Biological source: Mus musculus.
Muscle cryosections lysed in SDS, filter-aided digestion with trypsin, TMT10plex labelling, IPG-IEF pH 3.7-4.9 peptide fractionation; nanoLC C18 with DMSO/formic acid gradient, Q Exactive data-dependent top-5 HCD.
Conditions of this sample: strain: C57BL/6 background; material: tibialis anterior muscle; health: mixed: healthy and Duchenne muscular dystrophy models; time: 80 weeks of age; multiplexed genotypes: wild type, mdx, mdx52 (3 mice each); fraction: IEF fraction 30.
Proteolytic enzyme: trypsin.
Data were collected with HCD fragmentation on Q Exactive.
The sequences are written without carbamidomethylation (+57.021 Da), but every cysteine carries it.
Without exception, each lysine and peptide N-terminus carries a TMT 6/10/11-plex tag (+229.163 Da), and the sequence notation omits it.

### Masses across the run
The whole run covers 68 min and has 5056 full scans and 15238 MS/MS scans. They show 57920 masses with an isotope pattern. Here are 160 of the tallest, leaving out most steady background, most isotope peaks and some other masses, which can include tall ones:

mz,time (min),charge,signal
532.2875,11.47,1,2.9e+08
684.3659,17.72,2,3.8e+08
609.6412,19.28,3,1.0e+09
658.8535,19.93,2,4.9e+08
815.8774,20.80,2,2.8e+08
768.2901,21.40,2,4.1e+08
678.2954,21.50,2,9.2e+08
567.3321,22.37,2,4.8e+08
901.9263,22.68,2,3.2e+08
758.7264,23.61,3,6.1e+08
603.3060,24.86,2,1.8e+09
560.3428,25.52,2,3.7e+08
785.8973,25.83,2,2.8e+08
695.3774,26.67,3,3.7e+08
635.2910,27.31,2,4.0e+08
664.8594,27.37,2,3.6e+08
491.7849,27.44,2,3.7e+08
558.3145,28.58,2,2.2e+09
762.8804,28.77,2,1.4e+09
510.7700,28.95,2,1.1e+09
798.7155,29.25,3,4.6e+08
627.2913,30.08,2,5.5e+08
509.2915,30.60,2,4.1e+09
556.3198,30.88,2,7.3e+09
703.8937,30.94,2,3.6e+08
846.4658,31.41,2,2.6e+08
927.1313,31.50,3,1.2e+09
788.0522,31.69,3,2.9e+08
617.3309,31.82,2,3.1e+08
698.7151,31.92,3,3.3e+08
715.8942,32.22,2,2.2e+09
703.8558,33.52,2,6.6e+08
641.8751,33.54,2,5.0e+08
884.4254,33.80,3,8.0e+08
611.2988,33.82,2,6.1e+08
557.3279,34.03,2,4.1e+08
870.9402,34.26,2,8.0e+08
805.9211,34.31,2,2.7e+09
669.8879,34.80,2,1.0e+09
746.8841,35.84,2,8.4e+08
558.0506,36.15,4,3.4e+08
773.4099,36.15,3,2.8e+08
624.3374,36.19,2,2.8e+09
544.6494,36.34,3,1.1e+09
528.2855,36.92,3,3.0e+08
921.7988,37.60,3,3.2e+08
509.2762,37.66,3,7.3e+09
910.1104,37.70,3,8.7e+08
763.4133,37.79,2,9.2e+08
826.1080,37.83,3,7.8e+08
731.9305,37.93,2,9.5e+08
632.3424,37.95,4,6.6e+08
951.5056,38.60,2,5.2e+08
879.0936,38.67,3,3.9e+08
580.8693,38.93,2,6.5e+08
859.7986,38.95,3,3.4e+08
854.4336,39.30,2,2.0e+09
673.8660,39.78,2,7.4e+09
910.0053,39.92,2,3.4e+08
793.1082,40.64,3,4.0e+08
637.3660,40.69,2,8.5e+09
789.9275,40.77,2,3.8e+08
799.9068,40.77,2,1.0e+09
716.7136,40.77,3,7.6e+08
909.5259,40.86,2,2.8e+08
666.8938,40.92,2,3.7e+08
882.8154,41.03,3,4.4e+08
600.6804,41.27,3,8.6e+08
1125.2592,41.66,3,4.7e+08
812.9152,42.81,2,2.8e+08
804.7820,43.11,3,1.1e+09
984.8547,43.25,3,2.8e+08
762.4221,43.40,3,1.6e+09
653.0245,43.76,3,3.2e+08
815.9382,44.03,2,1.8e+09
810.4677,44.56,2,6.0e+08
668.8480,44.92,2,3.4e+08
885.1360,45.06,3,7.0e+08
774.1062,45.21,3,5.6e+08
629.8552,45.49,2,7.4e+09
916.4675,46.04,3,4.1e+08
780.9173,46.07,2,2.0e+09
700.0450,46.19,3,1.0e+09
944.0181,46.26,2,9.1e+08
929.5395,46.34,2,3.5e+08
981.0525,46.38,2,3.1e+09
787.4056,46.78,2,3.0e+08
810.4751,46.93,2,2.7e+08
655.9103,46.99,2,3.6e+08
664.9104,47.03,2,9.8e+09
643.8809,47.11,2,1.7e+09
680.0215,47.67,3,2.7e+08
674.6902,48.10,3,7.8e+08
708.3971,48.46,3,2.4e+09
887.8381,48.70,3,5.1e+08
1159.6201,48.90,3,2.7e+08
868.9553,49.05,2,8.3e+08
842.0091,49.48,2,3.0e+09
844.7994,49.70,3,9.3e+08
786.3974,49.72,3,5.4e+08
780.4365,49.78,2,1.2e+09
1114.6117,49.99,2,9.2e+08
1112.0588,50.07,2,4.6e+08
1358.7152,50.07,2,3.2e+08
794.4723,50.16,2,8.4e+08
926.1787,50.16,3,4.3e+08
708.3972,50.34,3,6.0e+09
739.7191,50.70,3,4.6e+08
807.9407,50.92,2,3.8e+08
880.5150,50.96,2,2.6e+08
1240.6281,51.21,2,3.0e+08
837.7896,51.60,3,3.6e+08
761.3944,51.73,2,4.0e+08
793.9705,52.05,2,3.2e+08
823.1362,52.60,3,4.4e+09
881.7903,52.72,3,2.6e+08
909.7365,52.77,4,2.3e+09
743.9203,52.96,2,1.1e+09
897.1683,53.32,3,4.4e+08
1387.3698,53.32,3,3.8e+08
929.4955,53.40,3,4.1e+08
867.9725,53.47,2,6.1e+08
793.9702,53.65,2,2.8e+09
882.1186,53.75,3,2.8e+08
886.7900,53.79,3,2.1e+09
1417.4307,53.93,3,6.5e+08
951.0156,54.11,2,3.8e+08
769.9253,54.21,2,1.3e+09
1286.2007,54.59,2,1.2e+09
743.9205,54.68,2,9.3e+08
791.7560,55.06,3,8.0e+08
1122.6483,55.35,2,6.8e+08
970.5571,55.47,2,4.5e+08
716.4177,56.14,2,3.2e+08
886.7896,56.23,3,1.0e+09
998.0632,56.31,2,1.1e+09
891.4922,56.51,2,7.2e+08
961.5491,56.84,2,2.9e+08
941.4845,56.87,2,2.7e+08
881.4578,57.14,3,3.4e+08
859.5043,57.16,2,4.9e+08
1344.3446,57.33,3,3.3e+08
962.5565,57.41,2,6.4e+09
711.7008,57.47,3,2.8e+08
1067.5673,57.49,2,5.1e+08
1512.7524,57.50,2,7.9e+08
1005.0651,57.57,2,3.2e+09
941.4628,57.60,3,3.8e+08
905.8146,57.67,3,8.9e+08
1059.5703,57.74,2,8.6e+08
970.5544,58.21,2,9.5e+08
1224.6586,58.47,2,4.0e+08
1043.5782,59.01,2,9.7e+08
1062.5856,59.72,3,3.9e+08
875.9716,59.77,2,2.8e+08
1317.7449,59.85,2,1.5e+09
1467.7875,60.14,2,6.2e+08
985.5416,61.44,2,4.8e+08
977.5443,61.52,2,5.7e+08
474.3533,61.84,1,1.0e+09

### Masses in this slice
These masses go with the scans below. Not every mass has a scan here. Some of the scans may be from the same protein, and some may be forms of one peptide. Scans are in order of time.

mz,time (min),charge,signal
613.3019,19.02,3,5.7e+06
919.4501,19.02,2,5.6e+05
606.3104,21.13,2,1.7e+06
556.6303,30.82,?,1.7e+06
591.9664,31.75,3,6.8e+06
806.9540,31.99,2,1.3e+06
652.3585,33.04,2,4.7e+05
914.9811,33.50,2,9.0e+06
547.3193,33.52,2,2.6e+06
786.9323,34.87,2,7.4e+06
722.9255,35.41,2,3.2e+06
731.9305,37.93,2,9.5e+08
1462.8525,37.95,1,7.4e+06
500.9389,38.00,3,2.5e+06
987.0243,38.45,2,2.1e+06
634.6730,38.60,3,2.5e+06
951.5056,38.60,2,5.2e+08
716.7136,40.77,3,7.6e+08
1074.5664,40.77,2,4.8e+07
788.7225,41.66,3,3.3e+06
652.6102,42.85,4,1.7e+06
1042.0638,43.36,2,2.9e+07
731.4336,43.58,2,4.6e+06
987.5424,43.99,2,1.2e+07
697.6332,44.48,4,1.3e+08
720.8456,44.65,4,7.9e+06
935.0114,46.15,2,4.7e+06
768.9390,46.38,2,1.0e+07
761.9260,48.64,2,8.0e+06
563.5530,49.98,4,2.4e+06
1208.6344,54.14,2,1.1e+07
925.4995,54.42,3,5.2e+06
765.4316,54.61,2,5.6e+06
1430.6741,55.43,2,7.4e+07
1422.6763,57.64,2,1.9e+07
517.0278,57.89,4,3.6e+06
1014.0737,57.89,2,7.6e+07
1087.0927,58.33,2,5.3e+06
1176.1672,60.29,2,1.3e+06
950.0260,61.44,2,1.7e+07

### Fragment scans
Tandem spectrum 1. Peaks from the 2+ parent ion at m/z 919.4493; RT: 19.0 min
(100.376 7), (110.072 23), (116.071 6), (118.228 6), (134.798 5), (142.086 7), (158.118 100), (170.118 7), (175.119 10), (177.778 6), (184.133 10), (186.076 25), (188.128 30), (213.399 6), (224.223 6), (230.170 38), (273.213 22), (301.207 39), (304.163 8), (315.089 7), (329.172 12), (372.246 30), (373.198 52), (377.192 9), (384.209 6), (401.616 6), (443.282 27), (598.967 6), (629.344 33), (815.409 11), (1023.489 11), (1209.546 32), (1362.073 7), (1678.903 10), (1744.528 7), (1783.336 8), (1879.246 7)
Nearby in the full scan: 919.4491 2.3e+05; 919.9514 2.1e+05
Fragment matches: 175.119 is y1, 304.163 is y2, 1023.489 is y8, 1209.546 is y10, 301.207 is b1, 372.246 is b2, 443.282 is b3, 629.344 is b5, 815.409 is b7, 273.213 is a1, 110.072 is immonium H, 230.170 is intact tag
Proposed sequence: AAAADGEPLHNEEER
Conf.: confident

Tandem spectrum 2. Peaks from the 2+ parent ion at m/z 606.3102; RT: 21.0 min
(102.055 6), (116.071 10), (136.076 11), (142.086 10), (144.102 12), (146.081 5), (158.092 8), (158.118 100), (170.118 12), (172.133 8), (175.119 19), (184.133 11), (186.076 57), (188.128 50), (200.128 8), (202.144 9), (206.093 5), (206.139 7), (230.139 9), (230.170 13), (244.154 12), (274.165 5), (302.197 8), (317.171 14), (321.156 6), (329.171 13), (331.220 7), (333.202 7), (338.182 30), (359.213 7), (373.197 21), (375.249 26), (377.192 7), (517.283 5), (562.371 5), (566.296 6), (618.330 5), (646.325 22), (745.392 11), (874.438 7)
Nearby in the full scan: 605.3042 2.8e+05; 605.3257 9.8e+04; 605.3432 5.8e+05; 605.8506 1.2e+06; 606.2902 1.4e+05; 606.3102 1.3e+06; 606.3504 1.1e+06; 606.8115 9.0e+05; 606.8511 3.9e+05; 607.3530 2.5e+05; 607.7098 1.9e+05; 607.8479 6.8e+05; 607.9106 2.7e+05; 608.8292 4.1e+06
Fragment matches: 175.119 is y1, 338.182 is y2, 566.296 is y4, 359.213 is b1, 517.283 is b3, 646.325 is b4, 745.392 is b5, 874.438 is b6, 158.092 is y1-NH3, 321.156 is y2-NH3, 331.220 is a1, 618.330 is a4, 102.055 is immonium E, 136.076 is immonium Y, 230.170 is intact tag
Proposed sequence: Q[+0.9840]ASEVEYR
Conf.: confident

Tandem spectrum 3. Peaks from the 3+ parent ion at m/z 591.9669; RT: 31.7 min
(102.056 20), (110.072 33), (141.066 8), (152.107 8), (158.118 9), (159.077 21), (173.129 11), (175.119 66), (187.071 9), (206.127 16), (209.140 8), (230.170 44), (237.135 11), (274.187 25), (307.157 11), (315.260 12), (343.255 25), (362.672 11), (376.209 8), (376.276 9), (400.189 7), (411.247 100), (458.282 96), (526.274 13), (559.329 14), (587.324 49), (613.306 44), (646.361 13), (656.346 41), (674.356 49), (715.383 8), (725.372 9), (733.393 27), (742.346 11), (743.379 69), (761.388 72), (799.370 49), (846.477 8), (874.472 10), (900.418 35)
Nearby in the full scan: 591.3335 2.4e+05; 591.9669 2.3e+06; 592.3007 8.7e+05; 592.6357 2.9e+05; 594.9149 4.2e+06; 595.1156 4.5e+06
Fragment matches: 175.119 is y1, 274.187 is y2, 411.247 is y3, 206.127 is y3++, 526.274 is y4, 613.306 is y5, 307.157 is y5++, 742.346 is y6, 799.370 is y7, 400.189 is y7++, 900.418 is y8, 343.255 is b1, 458.282 is b2, 587.324 is b3, 674.356 is b4, 761.388 is b5, 874.472 is b6, 362.672 is y6-H2O++, 656.346 is b4-H2O, 743.379 is b5-H2O, 315.260 is a1, 559.329 is a3, 646.361 is a4, 733.393 is a5, 846.477 is a6, 141.066 is int TG-H2O, 159.077 is int TG, 187.071 is int GE, 209.140 is int HV-CO, 237.135 is int HV, 102.056 is immonium E, 110.072 is immonium H, 230.170 is intact tag
Proposed sequence: IDESSLTGESDHVR
Conf.: confident

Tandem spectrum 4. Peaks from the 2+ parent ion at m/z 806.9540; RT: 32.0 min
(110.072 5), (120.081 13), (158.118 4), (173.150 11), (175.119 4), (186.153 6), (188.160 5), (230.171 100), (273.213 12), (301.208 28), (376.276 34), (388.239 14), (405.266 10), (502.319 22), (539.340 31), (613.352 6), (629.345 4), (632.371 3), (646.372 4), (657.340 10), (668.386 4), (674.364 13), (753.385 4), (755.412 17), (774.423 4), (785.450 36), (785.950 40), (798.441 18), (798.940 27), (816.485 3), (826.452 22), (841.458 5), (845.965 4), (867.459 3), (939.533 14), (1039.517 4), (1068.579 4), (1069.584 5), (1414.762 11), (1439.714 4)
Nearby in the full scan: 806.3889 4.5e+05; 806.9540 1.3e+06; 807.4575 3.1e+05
Fragment matches: 376.276 is y1, 539.340 is y2, 668.386 is y3, 755.412 is y4, 826.452 is y5, 939.533 is y6, 1068.579 is y7, 301.208 is b1, 388.239 is b2, 273.213 is a1, 230.171 is intact tag, 1069.584 is y7 M+1
Proposed sequence: ASREIASEYK with an M+1 precursor
Conf.: fairly confident

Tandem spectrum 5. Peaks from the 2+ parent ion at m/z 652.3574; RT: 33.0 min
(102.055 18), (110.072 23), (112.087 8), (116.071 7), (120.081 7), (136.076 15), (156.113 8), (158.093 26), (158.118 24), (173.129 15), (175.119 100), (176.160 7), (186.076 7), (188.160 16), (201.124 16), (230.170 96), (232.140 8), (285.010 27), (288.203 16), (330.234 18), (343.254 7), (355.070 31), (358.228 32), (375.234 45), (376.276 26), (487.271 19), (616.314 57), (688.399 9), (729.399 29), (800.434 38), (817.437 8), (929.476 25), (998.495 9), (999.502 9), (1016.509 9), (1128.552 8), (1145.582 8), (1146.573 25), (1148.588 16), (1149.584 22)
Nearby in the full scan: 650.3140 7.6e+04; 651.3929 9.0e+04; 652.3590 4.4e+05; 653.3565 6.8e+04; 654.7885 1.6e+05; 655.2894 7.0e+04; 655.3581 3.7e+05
Fragment matches: 175.119 is y1, 288.203 is y2, 375.234 is y3, 688.399 is y6, 817.437 is y7, 358.228 is b1, 487.271 is b2, 616.314 is b3, 729.399 is b4, 800.434 is b5, 929.476 is b6, 1016.509 is b7, 158.093 is y1-NH3, 998.495 is b7-H2O, 330.234 is a1, 173.129 is int SL-CO, 201.124 is int SL, 102.055 is immonium E, 112.087 is immonium R-NH3, 230.170 is intact tag, 999.502 is b7-H2O M+1
Proposed sequence: QEELAESLR
Conf.: confident

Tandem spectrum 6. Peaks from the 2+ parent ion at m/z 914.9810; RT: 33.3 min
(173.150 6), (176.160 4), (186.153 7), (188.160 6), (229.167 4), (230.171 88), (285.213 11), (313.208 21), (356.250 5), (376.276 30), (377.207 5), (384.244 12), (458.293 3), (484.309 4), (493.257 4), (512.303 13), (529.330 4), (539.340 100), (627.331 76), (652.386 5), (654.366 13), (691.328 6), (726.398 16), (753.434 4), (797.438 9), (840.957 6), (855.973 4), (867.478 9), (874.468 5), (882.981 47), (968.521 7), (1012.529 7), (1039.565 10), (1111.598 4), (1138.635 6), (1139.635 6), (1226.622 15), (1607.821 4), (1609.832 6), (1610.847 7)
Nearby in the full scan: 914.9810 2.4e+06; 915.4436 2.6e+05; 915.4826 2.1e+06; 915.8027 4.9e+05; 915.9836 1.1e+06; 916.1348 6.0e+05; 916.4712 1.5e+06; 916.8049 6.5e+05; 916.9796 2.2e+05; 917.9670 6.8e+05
Fragment matches: 376.276 is y1, 539.340 is y2, 654.366 is y3, 753.434 is y4, 867.478 is y5, 968.521 is y6, 1039.565 is y7, 1138.635 is y8, 627.331 is y9++, 377.207 is b1, 691.328 is b4, 384.244 is b2-CH4SO, 512.303 is b3-CH4SO, 726.398 is b5-CH4SO, 797.438 is b6-CH4SO, 1012.529 is b8-CH4SO, 1111.598 is b9-CH4SO, 1226.622 is b10-CH4SO, 882.981 is prec-CH4SO++, 230.171 is intact tag, 1139.635 is y8 M+1
Proposed sequence: M[+15.9949]AQDVATNVN[+0.9840]YK
Conf.: confident

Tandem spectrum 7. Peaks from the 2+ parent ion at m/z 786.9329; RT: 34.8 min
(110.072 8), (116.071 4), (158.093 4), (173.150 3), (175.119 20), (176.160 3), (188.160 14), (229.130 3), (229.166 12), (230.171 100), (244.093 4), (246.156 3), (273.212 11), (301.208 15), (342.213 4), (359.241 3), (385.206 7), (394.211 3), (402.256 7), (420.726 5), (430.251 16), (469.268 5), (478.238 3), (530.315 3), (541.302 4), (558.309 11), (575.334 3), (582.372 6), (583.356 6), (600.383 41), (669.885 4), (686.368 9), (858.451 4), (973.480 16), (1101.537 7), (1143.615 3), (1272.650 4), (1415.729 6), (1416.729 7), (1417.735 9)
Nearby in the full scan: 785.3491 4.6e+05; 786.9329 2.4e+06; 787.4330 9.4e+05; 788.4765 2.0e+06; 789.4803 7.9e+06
Fragment matches: 175.119 is y1, 246.156 is y2, 359.241 is y3, 600.383 is y5, 1143.615 is y10, 1272.650 is y11, 301.208 is b1, 430.251 is b2, 558.309 is b3, 686.368 is b4, 858.451 is b6, 973.480 is b7, 1101.537 is b8, 158.093 is y1-NH3, 229.130 is y2-NH3, 342.213 is y3-NH3, 583.356 is y5-NH3, 273.212 is a1, 402.256 is a2, 530.315 is a3, 244.093 is int DQ, 230.171 is intact tag
Proposed sequence: AEQQTADQLLAR
Conf.: confident

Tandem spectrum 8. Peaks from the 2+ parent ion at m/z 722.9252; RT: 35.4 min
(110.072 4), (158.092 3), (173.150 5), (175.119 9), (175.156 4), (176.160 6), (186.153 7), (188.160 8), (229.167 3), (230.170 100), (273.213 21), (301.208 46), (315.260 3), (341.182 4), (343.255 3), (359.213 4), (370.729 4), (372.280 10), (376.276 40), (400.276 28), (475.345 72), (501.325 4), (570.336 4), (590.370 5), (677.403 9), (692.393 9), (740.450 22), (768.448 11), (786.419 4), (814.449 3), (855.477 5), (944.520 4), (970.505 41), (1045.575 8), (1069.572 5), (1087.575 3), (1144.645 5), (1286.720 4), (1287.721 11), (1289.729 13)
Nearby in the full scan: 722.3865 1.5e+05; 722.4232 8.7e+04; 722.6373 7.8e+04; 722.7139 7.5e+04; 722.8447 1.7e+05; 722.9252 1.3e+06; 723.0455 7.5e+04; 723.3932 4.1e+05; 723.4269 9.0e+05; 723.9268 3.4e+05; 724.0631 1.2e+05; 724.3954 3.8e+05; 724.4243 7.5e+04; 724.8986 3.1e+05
Fragment matches: 376.276 is y1, 475.345 is y2, 590.370 is y3, 677.403 is y4, 944.520 is y7, 1045.575 is y8, 1144.645 is y9, 301.208 is b1, 400.276 is b2, 501.325 is b3, 768.448 is b6, 855.477 is b7, 970.505 is b8, 1069.572 is b9, 273.213 is a1, 372.280 is a2, 740.450 is a6, 230.170 is intact tag
Proposed sequence: AVTD[-18.0106]AVSDVK
Conf.: fairly confident

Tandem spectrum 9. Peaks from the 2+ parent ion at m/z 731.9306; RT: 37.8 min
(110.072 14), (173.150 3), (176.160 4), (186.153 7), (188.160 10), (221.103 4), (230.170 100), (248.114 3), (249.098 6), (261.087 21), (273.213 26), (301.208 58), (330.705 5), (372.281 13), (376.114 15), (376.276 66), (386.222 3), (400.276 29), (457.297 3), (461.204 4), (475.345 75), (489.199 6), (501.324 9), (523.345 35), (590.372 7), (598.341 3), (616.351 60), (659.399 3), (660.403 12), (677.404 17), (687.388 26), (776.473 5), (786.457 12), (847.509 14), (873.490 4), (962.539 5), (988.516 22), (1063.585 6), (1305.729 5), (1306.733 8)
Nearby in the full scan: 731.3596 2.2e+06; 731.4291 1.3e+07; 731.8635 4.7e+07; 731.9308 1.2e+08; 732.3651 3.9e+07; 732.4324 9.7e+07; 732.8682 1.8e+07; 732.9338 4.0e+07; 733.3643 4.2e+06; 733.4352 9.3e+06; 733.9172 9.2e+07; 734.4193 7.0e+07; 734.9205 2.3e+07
Relative to scan 8, the neutral mass is about 18.01 Da heavier. Recurring here: that scan's b1, b2, b3, y1, y2, y3 and y4. Shifted by that mass: that scan's b6 to 786.457, b7 to 873.490, b8 to 988.516, y7 to 962.539, y8 to 1063.585.
Fragment matches: 376.276 is y1, 475.345 is y2, 590.372 is y3, 677.404 is y4, 776.473 is y5, 847.509 is y6, 962.539 is y7, 1063.585 is y8, 301.208 is b1, 400.276 is b2, 501.324 is b3, 616.351 is b4, 687.388 is b5, 786.457 is b6, 873.490 is b7, 988.516 is b8, 659.399 is y4-H2O, 598.341 is b4-H2O, 273.213 is a1, 372.281 is a2, 230.170 is intact tag
Proposed sequence: AVTDAVSDVK
Conf.: confident

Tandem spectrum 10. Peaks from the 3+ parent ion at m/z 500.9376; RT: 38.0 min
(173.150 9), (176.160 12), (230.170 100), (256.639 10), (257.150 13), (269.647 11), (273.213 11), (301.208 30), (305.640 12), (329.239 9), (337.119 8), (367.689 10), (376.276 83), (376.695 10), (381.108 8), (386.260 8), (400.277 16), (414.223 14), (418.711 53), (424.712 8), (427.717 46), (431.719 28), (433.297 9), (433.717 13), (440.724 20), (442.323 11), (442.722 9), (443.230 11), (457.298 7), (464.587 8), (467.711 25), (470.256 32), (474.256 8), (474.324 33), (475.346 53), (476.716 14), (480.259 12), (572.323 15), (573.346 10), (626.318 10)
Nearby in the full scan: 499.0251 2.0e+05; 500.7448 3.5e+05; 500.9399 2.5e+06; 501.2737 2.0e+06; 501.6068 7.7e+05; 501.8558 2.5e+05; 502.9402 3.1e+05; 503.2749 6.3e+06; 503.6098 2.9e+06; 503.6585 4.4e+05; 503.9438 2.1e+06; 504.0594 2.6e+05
Against scan 9, this peptide measures about 37.94 Da heavier. Shared peaks include scan 9's b1, b2, y1 and y2.
Fragment matches: 376.276 is y1, 475.346 is y2, 443.230 is y6++, 301.208 is b1, 400.277 is b2, 273.213 is a1, 230.170 is intact tag
Proposed sequence: AVTDAVSDVK with a calcium ion in place of two protons (+37.947 Da); the site is not settled
Conf.: fairly confident

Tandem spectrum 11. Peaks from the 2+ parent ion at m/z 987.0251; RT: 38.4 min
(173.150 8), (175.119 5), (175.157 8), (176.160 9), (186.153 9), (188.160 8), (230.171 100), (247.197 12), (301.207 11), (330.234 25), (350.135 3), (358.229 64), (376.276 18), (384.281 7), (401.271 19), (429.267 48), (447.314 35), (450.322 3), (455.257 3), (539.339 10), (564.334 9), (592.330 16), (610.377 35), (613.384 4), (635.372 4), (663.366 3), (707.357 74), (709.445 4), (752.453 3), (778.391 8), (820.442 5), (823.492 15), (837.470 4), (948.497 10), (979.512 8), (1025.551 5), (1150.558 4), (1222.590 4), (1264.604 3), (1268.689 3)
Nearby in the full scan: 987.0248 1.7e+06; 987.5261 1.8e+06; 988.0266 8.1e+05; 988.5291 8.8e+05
Fragment matches: 447.314 is y2, 610.377 is y3, 709.445 is y4, 823.492 is y5, 1025.551 is y7, 358.229 is b1, 429.267 is b2, 592.330 is b3, 707.357 is b4, 820.442 is b5, 948.497 is b6, 1150.558 is b8, 1264.604 is b9, 330.234 is a1, 401.271 is a2, 564.334 is a3, 350.135 is int AYD, 230.171 is intact tag
Proposed sequence: QAYDLQSDNVYKA
Conf.: confident

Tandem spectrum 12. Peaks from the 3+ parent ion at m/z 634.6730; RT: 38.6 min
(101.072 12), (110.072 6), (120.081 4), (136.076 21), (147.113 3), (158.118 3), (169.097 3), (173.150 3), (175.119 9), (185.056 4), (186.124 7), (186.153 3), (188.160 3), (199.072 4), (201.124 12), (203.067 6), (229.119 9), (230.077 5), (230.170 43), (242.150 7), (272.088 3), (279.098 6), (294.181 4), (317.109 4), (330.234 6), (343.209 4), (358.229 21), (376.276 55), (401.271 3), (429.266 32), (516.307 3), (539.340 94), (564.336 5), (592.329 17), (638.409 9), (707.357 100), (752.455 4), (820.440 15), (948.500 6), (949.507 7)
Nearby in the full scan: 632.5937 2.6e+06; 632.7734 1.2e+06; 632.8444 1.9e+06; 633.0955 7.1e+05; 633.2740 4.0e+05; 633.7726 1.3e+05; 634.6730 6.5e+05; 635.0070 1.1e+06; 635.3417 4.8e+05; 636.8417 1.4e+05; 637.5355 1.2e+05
Compared with scan 11, the neutral mass is about 71.04 Da lighter. Shared peaks include scan 11's b1, b2, b3, b4, b5 and b6. Moved by the same mass: that scan's y2 to 376.276 (y1 here), y3 to 539.340 (y2 here), y4 to 638.409 (y3 here), y5 to 752.455 (y4 here).
Fragment matches: 376.276 is y1, 539.340 is y2, 638.409 is y3, 752.455 is y4, 358.229 is b1, 429.266 is b2, 592.329 is b3, 707.357 is b4, 820.440 is b5, 948.500 is b6, 330.234 is a1, 401.271 is a2, 564.336 is a3, 185.056 is int SD-H2O, 201.124 is int DL-CO, 203.067 is int SD, 229.119 is int DL, 230.077 is int DN, 242.150 is int LQ, 279.098 is int YD, 317.109 is int SDN, 101.072 is immonium Q, 136.076 is immonium Y, 230.170 is intact tag, 949.507 is b6 M+1
Proposed sequence: QAYDLQSDNVYK
Conf.: confident

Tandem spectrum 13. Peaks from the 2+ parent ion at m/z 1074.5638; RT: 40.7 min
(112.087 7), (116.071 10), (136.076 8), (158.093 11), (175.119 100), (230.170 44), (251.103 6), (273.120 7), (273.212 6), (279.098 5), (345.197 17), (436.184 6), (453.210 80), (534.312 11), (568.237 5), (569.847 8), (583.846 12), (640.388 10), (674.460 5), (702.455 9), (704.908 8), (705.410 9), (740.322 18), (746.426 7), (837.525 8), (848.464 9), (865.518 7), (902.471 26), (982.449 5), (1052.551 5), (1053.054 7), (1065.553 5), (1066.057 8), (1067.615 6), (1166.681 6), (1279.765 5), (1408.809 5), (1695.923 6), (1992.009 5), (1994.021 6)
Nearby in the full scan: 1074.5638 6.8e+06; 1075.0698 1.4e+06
Fragment matches: 175.119 is y1, 453.210 is y3, 568.237 is y4, 740.322 is y6, 982.449 is y8, 902.471 is y13++, 345.197 is b1, 702.455 is b2, 865.518 is b3, 1067.615 is b5, 1166.681 is b6, 1279.765 is b7, 640.388 is b7++, 1408.809 is b8, 704.908 is b8++, 1695.923 is b11, 848.464 is b11++, 158.093 is y1-NH3, 273.120 is y2-NH3, 436.184 is y3-NH3, 746.426 is b9-H2O++, 674.460 is a2, 837.525 is a3, 1065.553 is prec-H2O++, 1066.057 is prec-NH3++, 251.103 is int DY-CO, 279.098 is int DY, 112.087 is immonium R-NH3, 136.076 is immonium Y, 230.170 is intact tag, 705.410 is b8++ M+1
Proposed sequence: DKYTTVLETADYDR
Conf.: confident

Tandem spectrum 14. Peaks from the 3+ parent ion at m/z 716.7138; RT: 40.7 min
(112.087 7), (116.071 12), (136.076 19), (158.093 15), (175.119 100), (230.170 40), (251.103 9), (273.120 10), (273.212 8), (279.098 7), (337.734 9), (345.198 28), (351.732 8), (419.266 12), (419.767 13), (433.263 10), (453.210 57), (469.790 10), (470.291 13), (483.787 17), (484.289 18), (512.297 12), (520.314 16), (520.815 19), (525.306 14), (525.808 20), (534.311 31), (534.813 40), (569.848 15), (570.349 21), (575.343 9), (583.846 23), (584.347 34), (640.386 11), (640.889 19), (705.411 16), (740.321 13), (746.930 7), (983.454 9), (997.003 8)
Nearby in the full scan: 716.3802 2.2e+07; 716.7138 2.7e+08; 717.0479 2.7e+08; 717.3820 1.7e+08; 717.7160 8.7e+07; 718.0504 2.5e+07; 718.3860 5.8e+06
Same neutral mass as scan 13, in a different charge state and at about the same time. Shared peaks include that scan's b1, b7++, y1, y3 and y6.
Fragment matches: 175.119 is y1, 453.210 is y3, 740.321 is y6, 345.198 is b1, 351.732 is b2++, 433.263 is b3++, 483.787 is b4++, 534.311 is b5++, 583.846 is b6++, 640.386 is b7++, 158.093 is y1-NH3, 273.120 is y2-NH3, 525.306 is b5-H2O++, 251.103 is int DY-CO, 279.098 is int DY, 112.087 is immonium R-NH3, 136.076 is immonium Y, 230.170 is intact tag, 484.289 is b4++ M+1, 534.813 is b5++ M+1, 584.347 is b6++ M+1
Proposed sequence: DKYTTVLETADYDR
Conf.: confident

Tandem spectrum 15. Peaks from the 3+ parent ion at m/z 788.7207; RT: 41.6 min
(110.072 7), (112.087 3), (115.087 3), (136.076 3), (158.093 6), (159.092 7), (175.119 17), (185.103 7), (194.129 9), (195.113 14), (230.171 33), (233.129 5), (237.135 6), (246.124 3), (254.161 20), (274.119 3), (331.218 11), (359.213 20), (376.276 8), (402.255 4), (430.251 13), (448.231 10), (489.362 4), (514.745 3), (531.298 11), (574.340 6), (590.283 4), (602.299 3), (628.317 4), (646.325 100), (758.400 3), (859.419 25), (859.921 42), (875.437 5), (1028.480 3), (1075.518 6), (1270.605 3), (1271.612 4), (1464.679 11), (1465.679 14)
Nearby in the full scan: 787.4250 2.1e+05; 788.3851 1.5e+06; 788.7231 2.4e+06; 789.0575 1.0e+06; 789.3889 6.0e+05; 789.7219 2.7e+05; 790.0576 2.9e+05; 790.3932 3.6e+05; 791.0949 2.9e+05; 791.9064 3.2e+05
Fragment matches: 175.119 is y1, 448.231 is y3, 875.437 is y7, 1075.518 is y9, 1464.679 is y12, 859.419 is y14++, 359.213 is b1, 430.251 is b2, 531.298 is b3, 646.325 is b4, 158.093 is y1-NH3, 628.317 is b4-H2O, 1271.612 is b9-NH3, 331.218 is a1, 402.255 is a2, 246.124 is int SW-CO, 254.161 is int PR, 274.119 is int SW, 112.087 is immonium R-NH3, 136.076 is immonium Y, 159.092 is immonium W, 230.171 is intact tag, 859.921 is y14++ M+1, 1465.679 is y12 M+1
Proposed sequence: EATDPRPYEAENAIESWR with an M+1 precursor
Conf.: fairly confident

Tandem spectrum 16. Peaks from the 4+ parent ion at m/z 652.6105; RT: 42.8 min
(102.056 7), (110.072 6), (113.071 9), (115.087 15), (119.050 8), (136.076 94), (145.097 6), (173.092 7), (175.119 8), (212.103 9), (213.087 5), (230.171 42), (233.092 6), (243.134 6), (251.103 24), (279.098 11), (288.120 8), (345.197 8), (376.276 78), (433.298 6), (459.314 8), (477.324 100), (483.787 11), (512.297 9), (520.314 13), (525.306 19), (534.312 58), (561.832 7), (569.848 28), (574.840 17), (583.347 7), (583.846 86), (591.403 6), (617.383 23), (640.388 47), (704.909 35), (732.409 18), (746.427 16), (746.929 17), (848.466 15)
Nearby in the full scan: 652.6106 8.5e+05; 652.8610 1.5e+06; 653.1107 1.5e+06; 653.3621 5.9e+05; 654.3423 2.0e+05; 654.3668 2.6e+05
Compared with scan 14, the neutral mass is about 459.29 Da heavier. Shared peaks include scan 14's b1, b4++, b5++, b6++ and b7++.
Fragment matches: 376.276 is y1, 477.324 is y2, 345.197 is b1, 483.787 is b4++, 534.312 is b5++, 583.846 is b6++, 640.388 is b7++, 704.909 is b8++, 848.466 is b11++, 459.314 is y2-H2O, 617.383 is y3-NH3, 732.409 is y4-NH3, 525.306 is b5-H2O++, 574.840 is b6-H2O++, 746.427 is b9-H2O++, 145.097 is int TA-CO, 173.092 is int TA, 243.134 is int LE, 251.103 is int DY-CO, 279.098 is int DY, 288.120 is int TAD, 102.056 is immonium E, 136.076 is immonium Y, 230.171 is intact tag, 746.929 is b9-H2O++ M+1
Proposed sequence: DKYTTVLETADYDR[+0.9840]TK
Conf.: fairly confident

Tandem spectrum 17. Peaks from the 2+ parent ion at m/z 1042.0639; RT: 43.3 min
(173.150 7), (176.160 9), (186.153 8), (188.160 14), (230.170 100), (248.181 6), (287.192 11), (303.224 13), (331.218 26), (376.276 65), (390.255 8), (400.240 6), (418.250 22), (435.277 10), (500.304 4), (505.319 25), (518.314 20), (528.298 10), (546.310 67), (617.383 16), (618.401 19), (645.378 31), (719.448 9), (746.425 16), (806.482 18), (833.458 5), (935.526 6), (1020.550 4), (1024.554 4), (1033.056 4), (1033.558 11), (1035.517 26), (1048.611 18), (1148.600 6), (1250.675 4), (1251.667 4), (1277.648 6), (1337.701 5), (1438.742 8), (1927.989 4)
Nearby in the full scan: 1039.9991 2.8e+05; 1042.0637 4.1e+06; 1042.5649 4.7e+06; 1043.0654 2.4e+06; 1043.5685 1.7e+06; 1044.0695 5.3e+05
Fragment matches: 376.276 is y1, 505.319 is y2, 618.401 is y3, 719.448 is y4, 806.482 is y5, 935.526 is y6, 1048.611 is y7, 1250.675 is y9, 1337.701 is y10, 1438.742 is y11, 331.218 is b1, 418.250 is b2, 546.310 is b3, 645.378 is b4, 746.425 is b5, 833.458 is b6, 1035.517 is b8, 1148.600 is b9, 1277.648 is b10, 400.240 is b2-H2O, 528.298 is b3-H2O, 303.224 is a1, 390.255 is a2, 518.314 is a3, 617.383 is a4, 1033.056 is prec-H2O++, 1033.558 is prec-NH3++, 230.170 is intact tag
Proposed sequence: TSQVTSSDLESTLEK
Conf.: confident

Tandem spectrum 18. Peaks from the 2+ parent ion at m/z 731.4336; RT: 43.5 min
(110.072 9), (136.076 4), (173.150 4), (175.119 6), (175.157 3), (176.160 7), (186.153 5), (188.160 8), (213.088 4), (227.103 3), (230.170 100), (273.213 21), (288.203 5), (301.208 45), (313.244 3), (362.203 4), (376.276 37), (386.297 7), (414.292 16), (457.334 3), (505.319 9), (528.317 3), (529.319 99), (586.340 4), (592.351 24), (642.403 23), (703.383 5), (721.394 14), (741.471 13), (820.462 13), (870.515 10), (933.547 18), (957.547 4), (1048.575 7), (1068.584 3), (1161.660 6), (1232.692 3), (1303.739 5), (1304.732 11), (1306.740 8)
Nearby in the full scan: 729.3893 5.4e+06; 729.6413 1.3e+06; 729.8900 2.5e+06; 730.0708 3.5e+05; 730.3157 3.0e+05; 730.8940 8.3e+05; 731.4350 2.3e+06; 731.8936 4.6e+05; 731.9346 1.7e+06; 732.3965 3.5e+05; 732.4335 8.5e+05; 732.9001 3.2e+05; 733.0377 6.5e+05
Fragment matches: 376.276 is y1, 505.319 is y2, 592.351 is y3, 721.394 is y4, 820.462 is y5, 933.547 is y6, 1048.575 is y7, 1161.660 is y8, 301.208 is b1, 414.292 is b2, 529.319 is b3, 642.403 is b4, 741.471 is b5, 870.515 is b6, 957.547 is b7, 703.383 is y4-H2O, 1068.584 is b8-H2O, 273.213 is a1, 386.297 is a2, 230.170 is intact tag
Proposed sequence: ALDIVESEK
Conf.: confident

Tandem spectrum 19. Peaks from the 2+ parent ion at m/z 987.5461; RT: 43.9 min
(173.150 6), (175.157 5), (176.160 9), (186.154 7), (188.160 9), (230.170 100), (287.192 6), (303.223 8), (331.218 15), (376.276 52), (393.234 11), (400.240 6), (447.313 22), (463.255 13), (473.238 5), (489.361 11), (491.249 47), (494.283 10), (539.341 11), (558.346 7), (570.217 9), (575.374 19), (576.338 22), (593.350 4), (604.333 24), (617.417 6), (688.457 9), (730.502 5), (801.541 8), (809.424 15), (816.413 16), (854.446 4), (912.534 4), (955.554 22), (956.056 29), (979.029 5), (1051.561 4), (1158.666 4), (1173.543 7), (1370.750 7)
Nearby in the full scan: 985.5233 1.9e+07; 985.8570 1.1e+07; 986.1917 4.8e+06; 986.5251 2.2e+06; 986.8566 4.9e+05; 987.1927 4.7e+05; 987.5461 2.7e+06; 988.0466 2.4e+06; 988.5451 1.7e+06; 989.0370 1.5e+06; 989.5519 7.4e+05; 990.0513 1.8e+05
Fragment matches: 376.276 is y1, 447.313 is y2, 575.374 is y3, 688.457 is y4, 801.541 is y5, 1158.666 is y8, 1370.750 is y10, 331.218 is b1, 491.249 is b2, 604.333 is b3, 816.413 is b5, 1173.543 is b8, 558.346 is y3-NH3, 473.238 is b2-H2O, 303.223 is a1, 463.255 is a2, 576.338 is a3, 979.029 is prec-NH3++, 570.217 is int PDQND, 230.170 is intact tag
Proposed sequence: TCLPDQNDIIQAK
Conf.: confident

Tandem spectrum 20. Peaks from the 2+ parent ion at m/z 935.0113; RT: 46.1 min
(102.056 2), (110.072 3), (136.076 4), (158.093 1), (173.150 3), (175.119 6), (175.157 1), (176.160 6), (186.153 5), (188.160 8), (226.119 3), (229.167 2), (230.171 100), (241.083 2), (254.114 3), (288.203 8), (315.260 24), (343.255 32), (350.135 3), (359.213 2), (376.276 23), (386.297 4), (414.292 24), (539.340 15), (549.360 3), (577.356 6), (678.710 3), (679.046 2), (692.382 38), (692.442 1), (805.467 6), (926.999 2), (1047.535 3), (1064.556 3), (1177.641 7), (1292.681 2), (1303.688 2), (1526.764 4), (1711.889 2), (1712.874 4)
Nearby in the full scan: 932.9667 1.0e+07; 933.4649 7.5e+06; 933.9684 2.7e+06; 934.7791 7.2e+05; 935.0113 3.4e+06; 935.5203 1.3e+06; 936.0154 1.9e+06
Fragment matches: 376.276 is y1, 539.340 is y2, 1064.556 is y7, 1177.641 is y8, 1292.681 is y9, 1526.764 is y11, 343.255 is b1, 414.292 is b2, 577.356 is b3, 692.382 is b4, 805.467 is b5, 1047.535 is y7-NH3, 315.260 is a1, 386.297 is a2, 549.360 is a3, 350.135 is int AYD, 136.076 is immonium Y, 230.171 is intact tag
Proposed sequence: IAYDLQSD[-18.0106]NVYK
Conf.: leaning
Runners-up: IAYDLQS[-18.0106]DNVYK - doubtful
The fragments leave the site open.

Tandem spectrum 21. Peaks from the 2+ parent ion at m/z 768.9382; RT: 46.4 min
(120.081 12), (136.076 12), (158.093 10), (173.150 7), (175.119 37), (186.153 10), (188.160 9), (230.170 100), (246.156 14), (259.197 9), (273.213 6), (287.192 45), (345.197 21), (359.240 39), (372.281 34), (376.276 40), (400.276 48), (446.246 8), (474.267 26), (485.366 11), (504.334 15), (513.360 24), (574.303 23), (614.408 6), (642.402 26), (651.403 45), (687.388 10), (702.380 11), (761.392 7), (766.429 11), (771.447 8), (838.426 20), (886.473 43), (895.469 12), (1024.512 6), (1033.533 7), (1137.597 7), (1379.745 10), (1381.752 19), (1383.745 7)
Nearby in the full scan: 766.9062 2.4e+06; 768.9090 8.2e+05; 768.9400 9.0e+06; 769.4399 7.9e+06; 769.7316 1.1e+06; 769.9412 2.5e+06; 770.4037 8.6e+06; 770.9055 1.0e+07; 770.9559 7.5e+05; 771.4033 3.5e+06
Fragment matches: 376.276 is y1, 504.334 is y2, 651.403 is y3, 766.429 is y4, 895.469 is y5, 1024.512 is y6, 1137.597 is y7, 287.192 is b1, 400.276 is b2, 513.360 is b3, 642.402 is b4, 771.447 is b5, 886.473 is b6, 1033.533 is b7, 259.197 is a1, 372.281 is a2, 485.366 is a3, 614.408 is a4, 120.081 is immonium F, 230.170 is intact tag
Proposed sequence: GLLEEDFQK
Conf.: confident

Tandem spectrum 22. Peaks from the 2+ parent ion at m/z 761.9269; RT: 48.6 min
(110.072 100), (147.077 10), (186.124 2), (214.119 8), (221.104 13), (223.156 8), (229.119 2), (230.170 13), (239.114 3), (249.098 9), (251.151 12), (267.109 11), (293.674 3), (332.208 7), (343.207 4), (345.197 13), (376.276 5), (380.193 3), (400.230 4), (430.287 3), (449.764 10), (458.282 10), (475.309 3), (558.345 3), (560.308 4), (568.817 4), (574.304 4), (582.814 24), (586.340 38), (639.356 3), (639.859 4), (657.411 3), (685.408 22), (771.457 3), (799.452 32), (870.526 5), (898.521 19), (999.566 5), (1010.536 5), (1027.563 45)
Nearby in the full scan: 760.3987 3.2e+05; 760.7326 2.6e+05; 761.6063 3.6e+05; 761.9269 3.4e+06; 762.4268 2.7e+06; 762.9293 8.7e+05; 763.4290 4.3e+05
Fragment matches: 147.077 is y1, 345.197 is b1, 458.282 is b2, 586.340 is b3, 685.408 is b4, 799.452 is b5, 898.521 is b6, 1027.563 is b7, 582.814 is b8++, 639.356 is b9++, 229.119 is y2-NH3, 1010.536 is b7-NH3, 574.304 is b8-NH3++, 430.287 is a2, 558.345 is a3, 657.411 is a4, 771.457 is a5, 870.526 is a6, 999.566 is a7, 186.124 is int VN-CO, 214.119 is int VN, 223.156 is int HL-CO, 239.114 is int EH-CO, 249.098 is int EH-H2O, 251.151 is int HL, 267.109 is int EH, 380.193 is int EHL, 110.072 is immonium H, 230.170 is intact tag, 639.859 is b9++ M+1
Proposed sequence: DLQVNVEHLVQ
Conf.: confident

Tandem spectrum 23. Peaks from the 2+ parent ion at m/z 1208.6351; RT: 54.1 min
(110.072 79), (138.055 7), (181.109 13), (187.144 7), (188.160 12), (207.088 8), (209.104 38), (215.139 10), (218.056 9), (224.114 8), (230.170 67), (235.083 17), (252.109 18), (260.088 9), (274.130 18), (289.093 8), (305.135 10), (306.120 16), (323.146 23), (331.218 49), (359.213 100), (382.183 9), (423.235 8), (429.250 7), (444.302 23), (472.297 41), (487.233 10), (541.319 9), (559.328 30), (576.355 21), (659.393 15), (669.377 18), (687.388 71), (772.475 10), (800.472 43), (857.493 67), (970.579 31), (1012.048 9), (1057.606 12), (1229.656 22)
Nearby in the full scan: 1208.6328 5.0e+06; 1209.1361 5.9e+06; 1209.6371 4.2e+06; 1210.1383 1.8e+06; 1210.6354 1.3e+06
Fragment matches: 487.233 is y4, 359.213 is b1, 472.297 is b2, 559.328 is b3, 687.388 is b4, 800.472 is b5, 857.493 is b6, 970.579 is b7, 1057.606 is b8, 1229.656 is b10, 215.139 is y2-CH4SO, 423.235 is y4-CH4SO, 541.319 is b3-H2O, 669.377 is b4-H2O, 331.218 is a1, 444.302 is a2, 659.393 is a4, 772.475 is a5, 181.109 is int HA-CO, 209.104 is int HA, 224.114 is int NH-CO, 252.109 is int NH, 260.088 is int SGD, 323.146 is int ANH, 110.072 is immonium H, 230.170 is intact tag
Proposed sequence: EISQLGISGDITLTSANHAM[+15.9949]I
Conf.: confident

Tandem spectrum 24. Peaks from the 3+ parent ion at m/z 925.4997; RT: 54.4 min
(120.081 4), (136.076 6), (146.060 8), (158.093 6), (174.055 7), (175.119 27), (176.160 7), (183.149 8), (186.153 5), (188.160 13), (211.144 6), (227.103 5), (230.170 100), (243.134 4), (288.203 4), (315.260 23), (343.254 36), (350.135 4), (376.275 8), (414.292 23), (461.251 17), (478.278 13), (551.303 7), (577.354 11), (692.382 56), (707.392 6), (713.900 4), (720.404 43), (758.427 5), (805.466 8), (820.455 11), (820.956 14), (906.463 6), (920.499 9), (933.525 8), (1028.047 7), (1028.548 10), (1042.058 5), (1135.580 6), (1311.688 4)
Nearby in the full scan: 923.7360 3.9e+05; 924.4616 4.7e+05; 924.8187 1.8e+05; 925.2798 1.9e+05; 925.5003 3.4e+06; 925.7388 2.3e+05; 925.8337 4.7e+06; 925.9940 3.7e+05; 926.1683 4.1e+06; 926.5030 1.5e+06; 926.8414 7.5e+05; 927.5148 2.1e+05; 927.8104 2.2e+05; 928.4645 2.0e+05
Fragment matches: 175.119 is y1, 288.203 is y2, 478.278 is y3, 720.404 is y5, 906.463 is y7, 713.900 is y9++, 820.455 is y11++, 1042.058 is y15++, 343.254 is b1, 414.292 is b2, 577.354 is b3, 692.382 is b4, 805.466 is b5, 933.525 is b6, 1135.580 is b8, 1028.047 is b14++, 158.093 is y1-NH3, 461.251 is y3-NH3, 315.260 is a1, 243.134 is int LE, 350.135 is int AYD, 707.392 is int YKAD, 136.076 is immonium Y, 230.170 is intact tag, 820.956 is y11++ M+1, 1028.548 is b14++ M+1
Proposed sequence: IAYDLQSDNVYKADLEW[+3.9949]LR
Conf.: fairly confident

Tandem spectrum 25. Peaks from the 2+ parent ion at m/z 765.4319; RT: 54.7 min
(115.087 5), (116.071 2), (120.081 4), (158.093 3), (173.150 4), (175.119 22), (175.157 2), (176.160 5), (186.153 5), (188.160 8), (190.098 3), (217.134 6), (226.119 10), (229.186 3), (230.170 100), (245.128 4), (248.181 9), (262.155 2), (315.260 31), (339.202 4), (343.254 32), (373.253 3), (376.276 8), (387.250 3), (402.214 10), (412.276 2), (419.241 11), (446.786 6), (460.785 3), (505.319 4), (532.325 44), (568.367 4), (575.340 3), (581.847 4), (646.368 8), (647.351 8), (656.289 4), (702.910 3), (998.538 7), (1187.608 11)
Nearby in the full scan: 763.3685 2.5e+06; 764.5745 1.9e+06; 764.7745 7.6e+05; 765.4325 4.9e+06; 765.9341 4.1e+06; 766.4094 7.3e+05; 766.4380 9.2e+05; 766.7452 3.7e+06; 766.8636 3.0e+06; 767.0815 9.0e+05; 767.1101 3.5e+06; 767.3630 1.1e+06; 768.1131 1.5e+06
Fragment matches: 175.119 is y1, 419.241 is y3, 532.325 is y4, 647.351 is y5, 1187.608 is y10, 343.254 is b1, 568.367 is b3, 998.538 is b7, 158.093 is y1-NH3, 402.214 is y3-NH3, 315.260 is a1, 217.134 is int PF-CO, 226.119 is int PQ, 245.128 is int PF, 339.202 is int PQL, 656.289 is int PQLSDD, 120.081 is immonium F, 230.170 is intact tag
Proposed sequence: LPQLSDDIPFR
Conf.: confident

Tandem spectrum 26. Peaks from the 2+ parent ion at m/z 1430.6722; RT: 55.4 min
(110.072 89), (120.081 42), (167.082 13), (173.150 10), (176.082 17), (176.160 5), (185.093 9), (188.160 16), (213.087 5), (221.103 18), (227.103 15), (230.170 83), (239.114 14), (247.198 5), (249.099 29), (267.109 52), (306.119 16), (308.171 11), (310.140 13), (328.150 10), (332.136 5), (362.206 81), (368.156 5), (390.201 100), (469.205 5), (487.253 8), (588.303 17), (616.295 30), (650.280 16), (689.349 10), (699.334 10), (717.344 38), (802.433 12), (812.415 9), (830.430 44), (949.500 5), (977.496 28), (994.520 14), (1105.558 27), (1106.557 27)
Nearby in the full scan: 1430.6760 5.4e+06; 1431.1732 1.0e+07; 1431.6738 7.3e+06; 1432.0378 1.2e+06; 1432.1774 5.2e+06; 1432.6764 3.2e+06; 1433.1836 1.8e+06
Fragment matches: 650.280 is y5, 390.201 is b1, 487.253 is b2, 616.295 is b3, 717.344 is b4, 830.430 is b5, 977.496 is b6, 1105.558 is b7, 699.334 is b4-H2O, 812.415 is b5-H2O, 362.206 is a1, 588.303 is a3, 689.349 is a4, 802.433 is a5, 949.500 is a6, 167.082 is int PS-H2O, 185.093 is int PS, 227.103 is int PE, 239.114 is int HE-CO, 249.099 is int HE-H2O, 267.109 is int HE, 308.171 is int GIH, 310.140 is int PET-H2O, 328.150 is int PET, 368.156 is int HET, 469.205 is int HETT, 110.072 is immonium H, 120.081 is immonium F, 230.170 is intact tag, 1106.557 is b7 M+1
Proposed sequence: CPETLFQPSFIGM[+15.9949]ESAGIHETTY
Conf.: leaning
Runners-up: CPETLFQP[+15.9949]SFIGMESAGIHETTY - doubtful
The fragments leave the site open.

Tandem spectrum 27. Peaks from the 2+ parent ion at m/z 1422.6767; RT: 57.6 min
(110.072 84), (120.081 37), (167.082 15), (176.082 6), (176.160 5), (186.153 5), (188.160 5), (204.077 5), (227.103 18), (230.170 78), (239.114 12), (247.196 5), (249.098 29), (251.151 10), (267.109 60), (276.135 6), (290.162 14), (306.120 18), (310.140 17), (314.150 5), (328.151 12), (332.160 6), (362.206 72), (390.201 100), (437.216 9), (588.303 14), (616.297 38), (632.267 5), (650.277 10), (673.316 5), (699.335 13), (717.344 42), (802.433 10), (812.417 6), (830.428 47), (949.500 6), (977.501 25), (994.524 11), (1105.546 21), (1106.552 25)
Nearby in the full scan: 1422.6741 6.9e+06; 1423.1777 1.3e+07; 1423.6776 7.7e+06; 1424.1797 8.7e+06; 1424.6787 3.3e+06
Fragment matches: 650.277 is y5, 390.201 is b1, 616.297 is b3, 717.344 is b4, 830.428 is b5, 977.501 is b6, 1105.546 is b7, 632.267 is y5-H2O, 699.335 is b4-H2O, 812.417 is b5-H2O, 362.206 is a1, 588.303 is a3, 802.433 is a5, 949.500 is a6, 227.103 is int PE, 239.114 is int HE-CO, 249.098 is int HE-H2O, 251.151 is int IH, 267.109 is int HE, 276.135 is int FQ, 310.140 is int PET-H2O, 314.150 is int PSF-H2O, 328.151 is int PET, 332.160 is int PSF, 437.216 is int GIHE, 110.072 is immonium H, 120.081 is immonium F, 230.170 is intact tag, 1106.552 is b7 M+1
Proposed sequence: CPETLFQPSFIGMESAGIHETTY
Conf.: fairly confident

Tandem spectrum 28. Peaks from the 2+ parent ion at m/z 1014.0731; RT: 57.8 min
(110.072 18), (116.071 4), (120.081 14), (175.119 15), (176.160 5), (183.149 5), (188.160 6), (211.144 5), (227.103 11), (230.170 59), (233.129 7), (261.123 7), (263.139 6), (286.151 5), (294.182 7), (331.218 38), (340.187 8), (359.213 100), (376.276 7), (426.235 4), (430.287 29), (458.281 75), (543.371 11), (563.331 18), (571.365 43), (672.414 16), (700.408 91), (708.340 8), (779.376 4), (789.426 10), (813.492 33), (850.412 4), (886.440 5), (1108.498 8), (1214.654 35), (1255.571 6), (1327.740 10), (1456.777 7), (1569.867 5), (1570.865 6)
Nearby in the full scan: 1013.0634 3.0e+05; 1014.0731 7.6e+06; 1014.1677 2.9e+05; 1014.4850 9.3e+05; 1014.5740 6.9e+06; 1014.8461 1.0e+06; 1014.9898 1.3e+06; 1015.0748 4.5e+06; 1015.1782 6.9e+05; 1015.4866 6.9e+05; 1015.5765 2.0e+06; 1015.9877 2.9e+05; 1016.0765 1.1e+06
Fragment matches: 175.119 is y1, 563.331 is y4, 789.426 is y6, 1214.654 is y10, 1327.740 is y11, 1456.777 is y12, 1569.867 is y13, 359.213 is b1, 458.281 is b2, 571.365 is b3, 700.408 is b4, 813.492 is b5, 286.151 is y2-NH3, 886.440 is y7-NH3, 331.218 is a1, 430.287 is a2, 543.371 is a3, 672.414 is a4, 183.149 is int LP-CO, 211.144 is int LP, 227.103 is int PE, 340.187 is int ELP, 426.235 is int PLTN, 120.081 is immonium F, 230.170 is intact tag, 1570.865 is y13 M+1
Proposed sequence: EVIELPLTNPELFQR
Conf.: confident

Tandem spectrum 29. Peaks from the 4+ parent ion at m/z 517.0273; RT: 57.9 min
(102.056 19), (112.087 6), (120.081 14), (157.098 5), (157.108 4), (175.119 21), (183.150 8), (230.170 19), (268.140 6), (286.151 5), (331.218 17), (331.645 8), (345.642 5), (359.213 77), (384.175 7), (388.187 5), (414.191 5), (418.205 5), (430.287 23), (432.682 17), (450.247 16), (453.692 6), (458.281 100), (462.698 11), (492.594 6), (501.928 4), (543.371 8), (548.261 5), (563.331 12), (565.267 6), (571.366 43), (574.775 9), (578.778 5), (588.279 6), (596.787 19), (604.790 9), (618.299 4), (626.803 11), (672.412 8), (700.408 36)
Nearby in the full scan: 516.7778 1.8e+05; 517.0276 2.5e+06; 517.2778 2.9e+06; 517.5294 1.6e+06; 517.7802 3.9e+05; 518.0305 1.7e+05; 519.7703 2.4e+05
Compared with scan 28, the neutral mass is about 37.95 Da heavier. The peaks in common include scan 28's b1, b2, b3, b4, y1 and y4.
Fragment matches: 175.119 is y1, 450.247 is y3, 563.331 is y4, 414.191 is y6++, 626.803 is y10++, 359.213 is b1, 458.281 is b2, 571.366 is b3, 700.408 is b4, 157.108 is y1-H2O, 286.151 is y2-NH3, 462.698 is y7-NH3++, 331.218 is a1, 430.287 is a2, 543.371 is a3, 672.412 is a4, 102.056 is immonium E, 112.087 is immonium R-NH3, 120.081 is immonium F, 230.170 is intact tag
Proposed sequence: EVIELPLTNPELFQR and a calcium ion in place of two protons (+37.947 Da), position not fixed by the fragments
Conf.: fairly confident

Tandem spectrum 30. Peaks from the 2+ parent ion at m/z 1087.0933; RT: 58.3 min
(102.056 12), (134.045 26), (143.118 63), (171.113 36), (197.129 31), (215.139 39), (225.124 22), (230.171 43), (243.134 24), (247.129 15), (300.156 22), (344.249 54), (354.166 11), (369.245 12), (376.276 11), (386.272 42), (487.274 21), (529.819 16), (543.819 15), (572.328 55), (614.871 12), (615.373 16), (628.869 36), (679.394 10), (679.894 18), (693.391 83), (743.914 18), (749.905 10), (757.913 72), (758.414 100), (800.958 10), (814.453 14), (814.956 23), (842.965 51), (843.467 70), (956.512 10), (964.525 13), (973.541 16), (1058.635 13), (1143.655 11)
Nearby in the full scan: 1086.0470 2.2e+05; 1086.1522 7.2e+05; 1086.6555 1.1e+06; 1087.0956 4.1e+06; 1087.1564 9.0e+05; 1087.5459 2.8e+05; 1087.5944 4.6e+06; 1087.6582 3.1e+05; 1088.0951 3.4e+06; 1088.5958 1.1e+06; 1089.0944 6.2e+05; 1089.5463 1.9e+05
Fragment matches: 134.045 is y1, 247.129 is y2, 386.272 is b1, 973.541 is b6, 1143.655 is b8, 572.328 is b8++, 628.869 is b9++, 693.391 is b10++, 757.913 is b11++, 814.453 is b12++, 842.965 is b13++, 956.512 is b6-NH3, 300.156 is int GLE, 102.056 is immonium E, 230.171 is intact tag, 758.414 is b11++ M+1, 814.956 is b12++ M+1, 843.467 is b13++ M+1
Proposed sequence: RPFTQNLGLEELGIELD
Conf.: confident

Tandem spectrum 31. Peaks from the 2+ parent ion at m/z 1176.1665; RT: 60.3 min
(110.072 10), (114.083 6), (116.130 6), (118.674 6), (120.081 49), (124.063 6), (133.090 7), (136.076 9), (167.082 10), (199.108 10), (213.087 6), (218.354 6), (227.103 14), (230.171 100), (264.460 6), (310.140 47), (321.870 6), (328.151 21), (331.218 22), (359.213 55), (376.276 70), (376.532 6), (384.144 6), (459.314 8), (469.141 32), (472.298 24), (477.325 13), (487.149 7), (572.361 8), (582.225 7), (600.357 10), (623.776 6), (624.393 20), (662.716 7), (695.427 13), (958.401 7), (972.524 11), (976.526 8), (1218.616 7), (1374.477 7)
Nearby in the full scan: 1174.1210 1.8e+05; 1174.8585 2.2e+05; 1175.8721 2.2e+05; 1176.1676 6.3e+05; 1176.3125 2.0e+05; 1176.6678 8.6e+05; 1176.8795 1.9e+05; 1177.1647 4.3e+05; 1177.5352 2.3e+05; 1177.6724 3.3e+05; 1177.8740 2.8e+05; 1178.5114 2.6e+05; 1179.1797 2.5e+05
Fragment matches: 376.276 is y1, 477.325 is y2, 624.393 is y3, 695.427 is y4, 359.213 is b1, 472.298 is b2, 600.357 is b3, 972.524 is b7, 459.314 is y2-H2O, 331.218 is a1, 572.361 is a3, 120.081 is immonium F, 230.171 is intact tag
Proposed sequence: ELQGSLDSTLAQLAAFTK
Conf.: fairly confident

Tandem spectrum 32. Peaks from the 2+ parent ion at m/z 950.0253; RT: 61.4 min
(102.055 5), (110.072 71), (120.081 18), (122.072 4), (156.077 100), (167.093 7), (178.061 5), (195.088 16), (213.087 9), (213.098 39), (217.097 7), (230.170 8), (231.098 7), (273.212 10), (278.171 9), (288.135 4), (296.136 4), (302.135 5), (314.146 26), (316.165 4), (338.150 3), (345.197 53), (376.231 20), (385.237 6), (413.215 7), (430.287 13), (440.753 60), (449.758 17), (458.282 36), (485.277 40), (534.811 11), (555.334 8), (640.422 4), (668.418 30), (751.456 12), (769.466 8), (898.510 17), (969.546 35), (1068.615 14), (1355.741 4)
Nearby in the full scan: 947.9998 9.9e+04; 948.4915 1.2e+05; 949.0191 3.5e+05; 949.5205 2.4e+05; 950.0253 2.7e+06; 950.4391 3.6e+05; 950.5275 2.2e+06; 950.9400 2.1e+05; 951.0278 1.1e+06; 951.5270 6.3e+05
Fragment matches: 156.077 is y1, 213.098 is y2, 314.146 is y3, 413.215 is y4, 345.197 is b1, 458.282 is b2, 555.334 is b3, 668.418 is b4, 769.466 is b5, 898.510 is b6, 969.546 is b7, 1068.615 is b8, 195.088 is y2-H2O, 296.136 is y3-H2O, 751.456 is b5-H2O, 1355.741 is b11-H2O, 430.287 is a2, 640.422 is a4, 213.087 is int TE-H2O, 231.098 is int TE, 302.135 is int TEA, 102.055 is immonium E, 110.072 is immonium H, 120.081 is immonium F, 230.170 is intact tag
Proposed sequence: DLPITEAVFSALVTGH
Conf.: confident

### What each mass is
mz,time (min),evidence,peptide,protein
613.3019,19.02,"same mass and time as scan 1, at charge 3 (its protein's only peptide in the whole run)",AAAADGEPLHNEEER,Ddrgk1 (rests on one peptide)
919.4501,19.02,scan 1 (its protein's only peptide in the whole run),AAAADGEPLHNEEER,Ddrgk1 (rests on one peptide)
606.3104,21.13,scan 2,Q[+0.9840]ASEVEYR,Neb
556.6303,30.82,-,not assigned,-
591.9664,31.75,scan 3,IDESSLTGESDHVR,a variant or close relative of Atp2b4
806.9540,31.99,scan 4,ASREIASEYK with an M+1 precursor,Neb
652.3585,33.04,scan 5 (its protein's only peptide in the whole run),QEELAESLR,Vps13d (rests on one peptide)
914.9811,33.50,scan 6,M[+15.9949]AQDVATNVN[+0.9840]YK,Neb
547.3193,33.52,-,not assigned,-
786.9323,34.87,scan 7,AEQQTADQLLAR,Lamc1
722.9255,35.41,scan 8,AVTD[-18.0106]AVSDVK,Neb
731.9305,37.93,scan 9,AVTDAVSDVK,Neb
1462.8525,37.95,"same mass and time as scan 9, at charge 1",AVTDAVSDVK,Neb
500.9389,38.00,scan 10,"AVTDAVSDVK, carrying a calcium ion in place of two protons (+37.947 Da) at an undetermined site",Neb
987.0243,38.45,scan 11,QAYDLQSDNVYKA,Neb
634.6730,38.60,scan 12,QAYDLQSDNVYK,Neb
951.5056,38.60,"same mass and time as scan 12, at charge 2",QAYDLQSDNVYK,Neb
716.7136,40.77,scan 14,DKYTTVLETADYDR,Neb
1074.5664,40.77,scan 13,DKYTTVLETADYDR,Neb
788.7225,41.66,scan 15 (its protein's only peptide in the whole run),EATDPRPYEAENAIESWR with an M+1 precursor,Capza2 (rests on one peptide)
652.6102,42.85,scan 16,DKYTTVLETADYDR[+0.9840]TK,Neb
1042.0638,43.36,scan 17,TSQVTSSDLESTLEK,Lrpprc
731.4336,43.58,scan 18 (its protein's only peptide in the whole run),ALDIVESEK,Xpo5 (rests on one peptide)
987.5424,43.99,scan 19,TCLPDQNDIIQAK,Neb
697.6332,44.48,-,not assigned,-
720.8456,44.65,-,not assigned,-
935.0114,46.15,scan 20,IAYDLQSD[-18.0106]NVYK (site uncertain),Neb
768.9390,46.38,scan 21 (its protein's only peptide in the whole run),GLLEEDFQK,Shmt1 (rests on one peptide)
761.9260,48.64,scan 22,DLQVNVEHLVQ,Pfkm
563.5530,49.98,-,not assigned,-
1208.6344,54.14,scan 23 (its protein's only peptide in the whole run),EISQLGISGDITLTSANHAM[+15.9949]I,Lgals3 (rests on one peptide)
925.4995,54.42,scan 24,IAYDLQSDNVYKADLEW[+3.9949]LR,Neb
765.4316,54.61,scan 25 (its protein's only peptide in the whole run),LPQLSDDIPFR,Erlec1 (rests on one peptide)
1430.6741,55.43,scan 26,CPETLFQPSFIGM[+15.9949]ESAGIHETTY (site uncertain),Acta1 (or a close relative)
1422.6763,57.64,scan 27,CPETLFQPSFIGMESAGIHETTY,Acta1 (or a close relative)
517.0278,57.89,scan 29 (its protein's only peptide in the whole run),"EVIELPLTNPELFQR, carrying a calcium ion in place of two protons (+37.947 Da) at an undetermined site",Psmc6 (rests on one peptide)
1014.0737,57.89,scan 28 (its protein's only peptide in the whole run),EVIELPLTNPELFQR,Psmc6 (rests on one peptide)
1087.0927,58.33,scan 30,RPFTQNLGLEELGIELD,Dld
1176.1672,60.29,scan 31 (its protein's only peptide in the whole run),ELQGSLDSTLAQLAAFTK,Golgb1 (rests on one peptide)
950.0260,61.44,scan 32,DLPITEAVFSALVTGH,Lrpprc

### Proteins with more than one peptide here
- Scans 2, 4, 6, 8, 9, 10, 11, 12, 13, 14, 16, 19, 20 and 24: 11 peptides of Nebulin (Neb, A0A571BF58). These scans cover residues 1390-1401, 2536-2545, 2640-2652, 4085-4097, 5068-5086, 5402-5417, 6050-6059 and 6513-6520 of its 7523 residues.
- Scans 17 and 32: 2 peptides of Leucine-rich PPR motif-containing protein, mitochondrial (Lrpprc, Q6PB66). These scans cover residues 226-241 and 655-669 of its 1392 residues.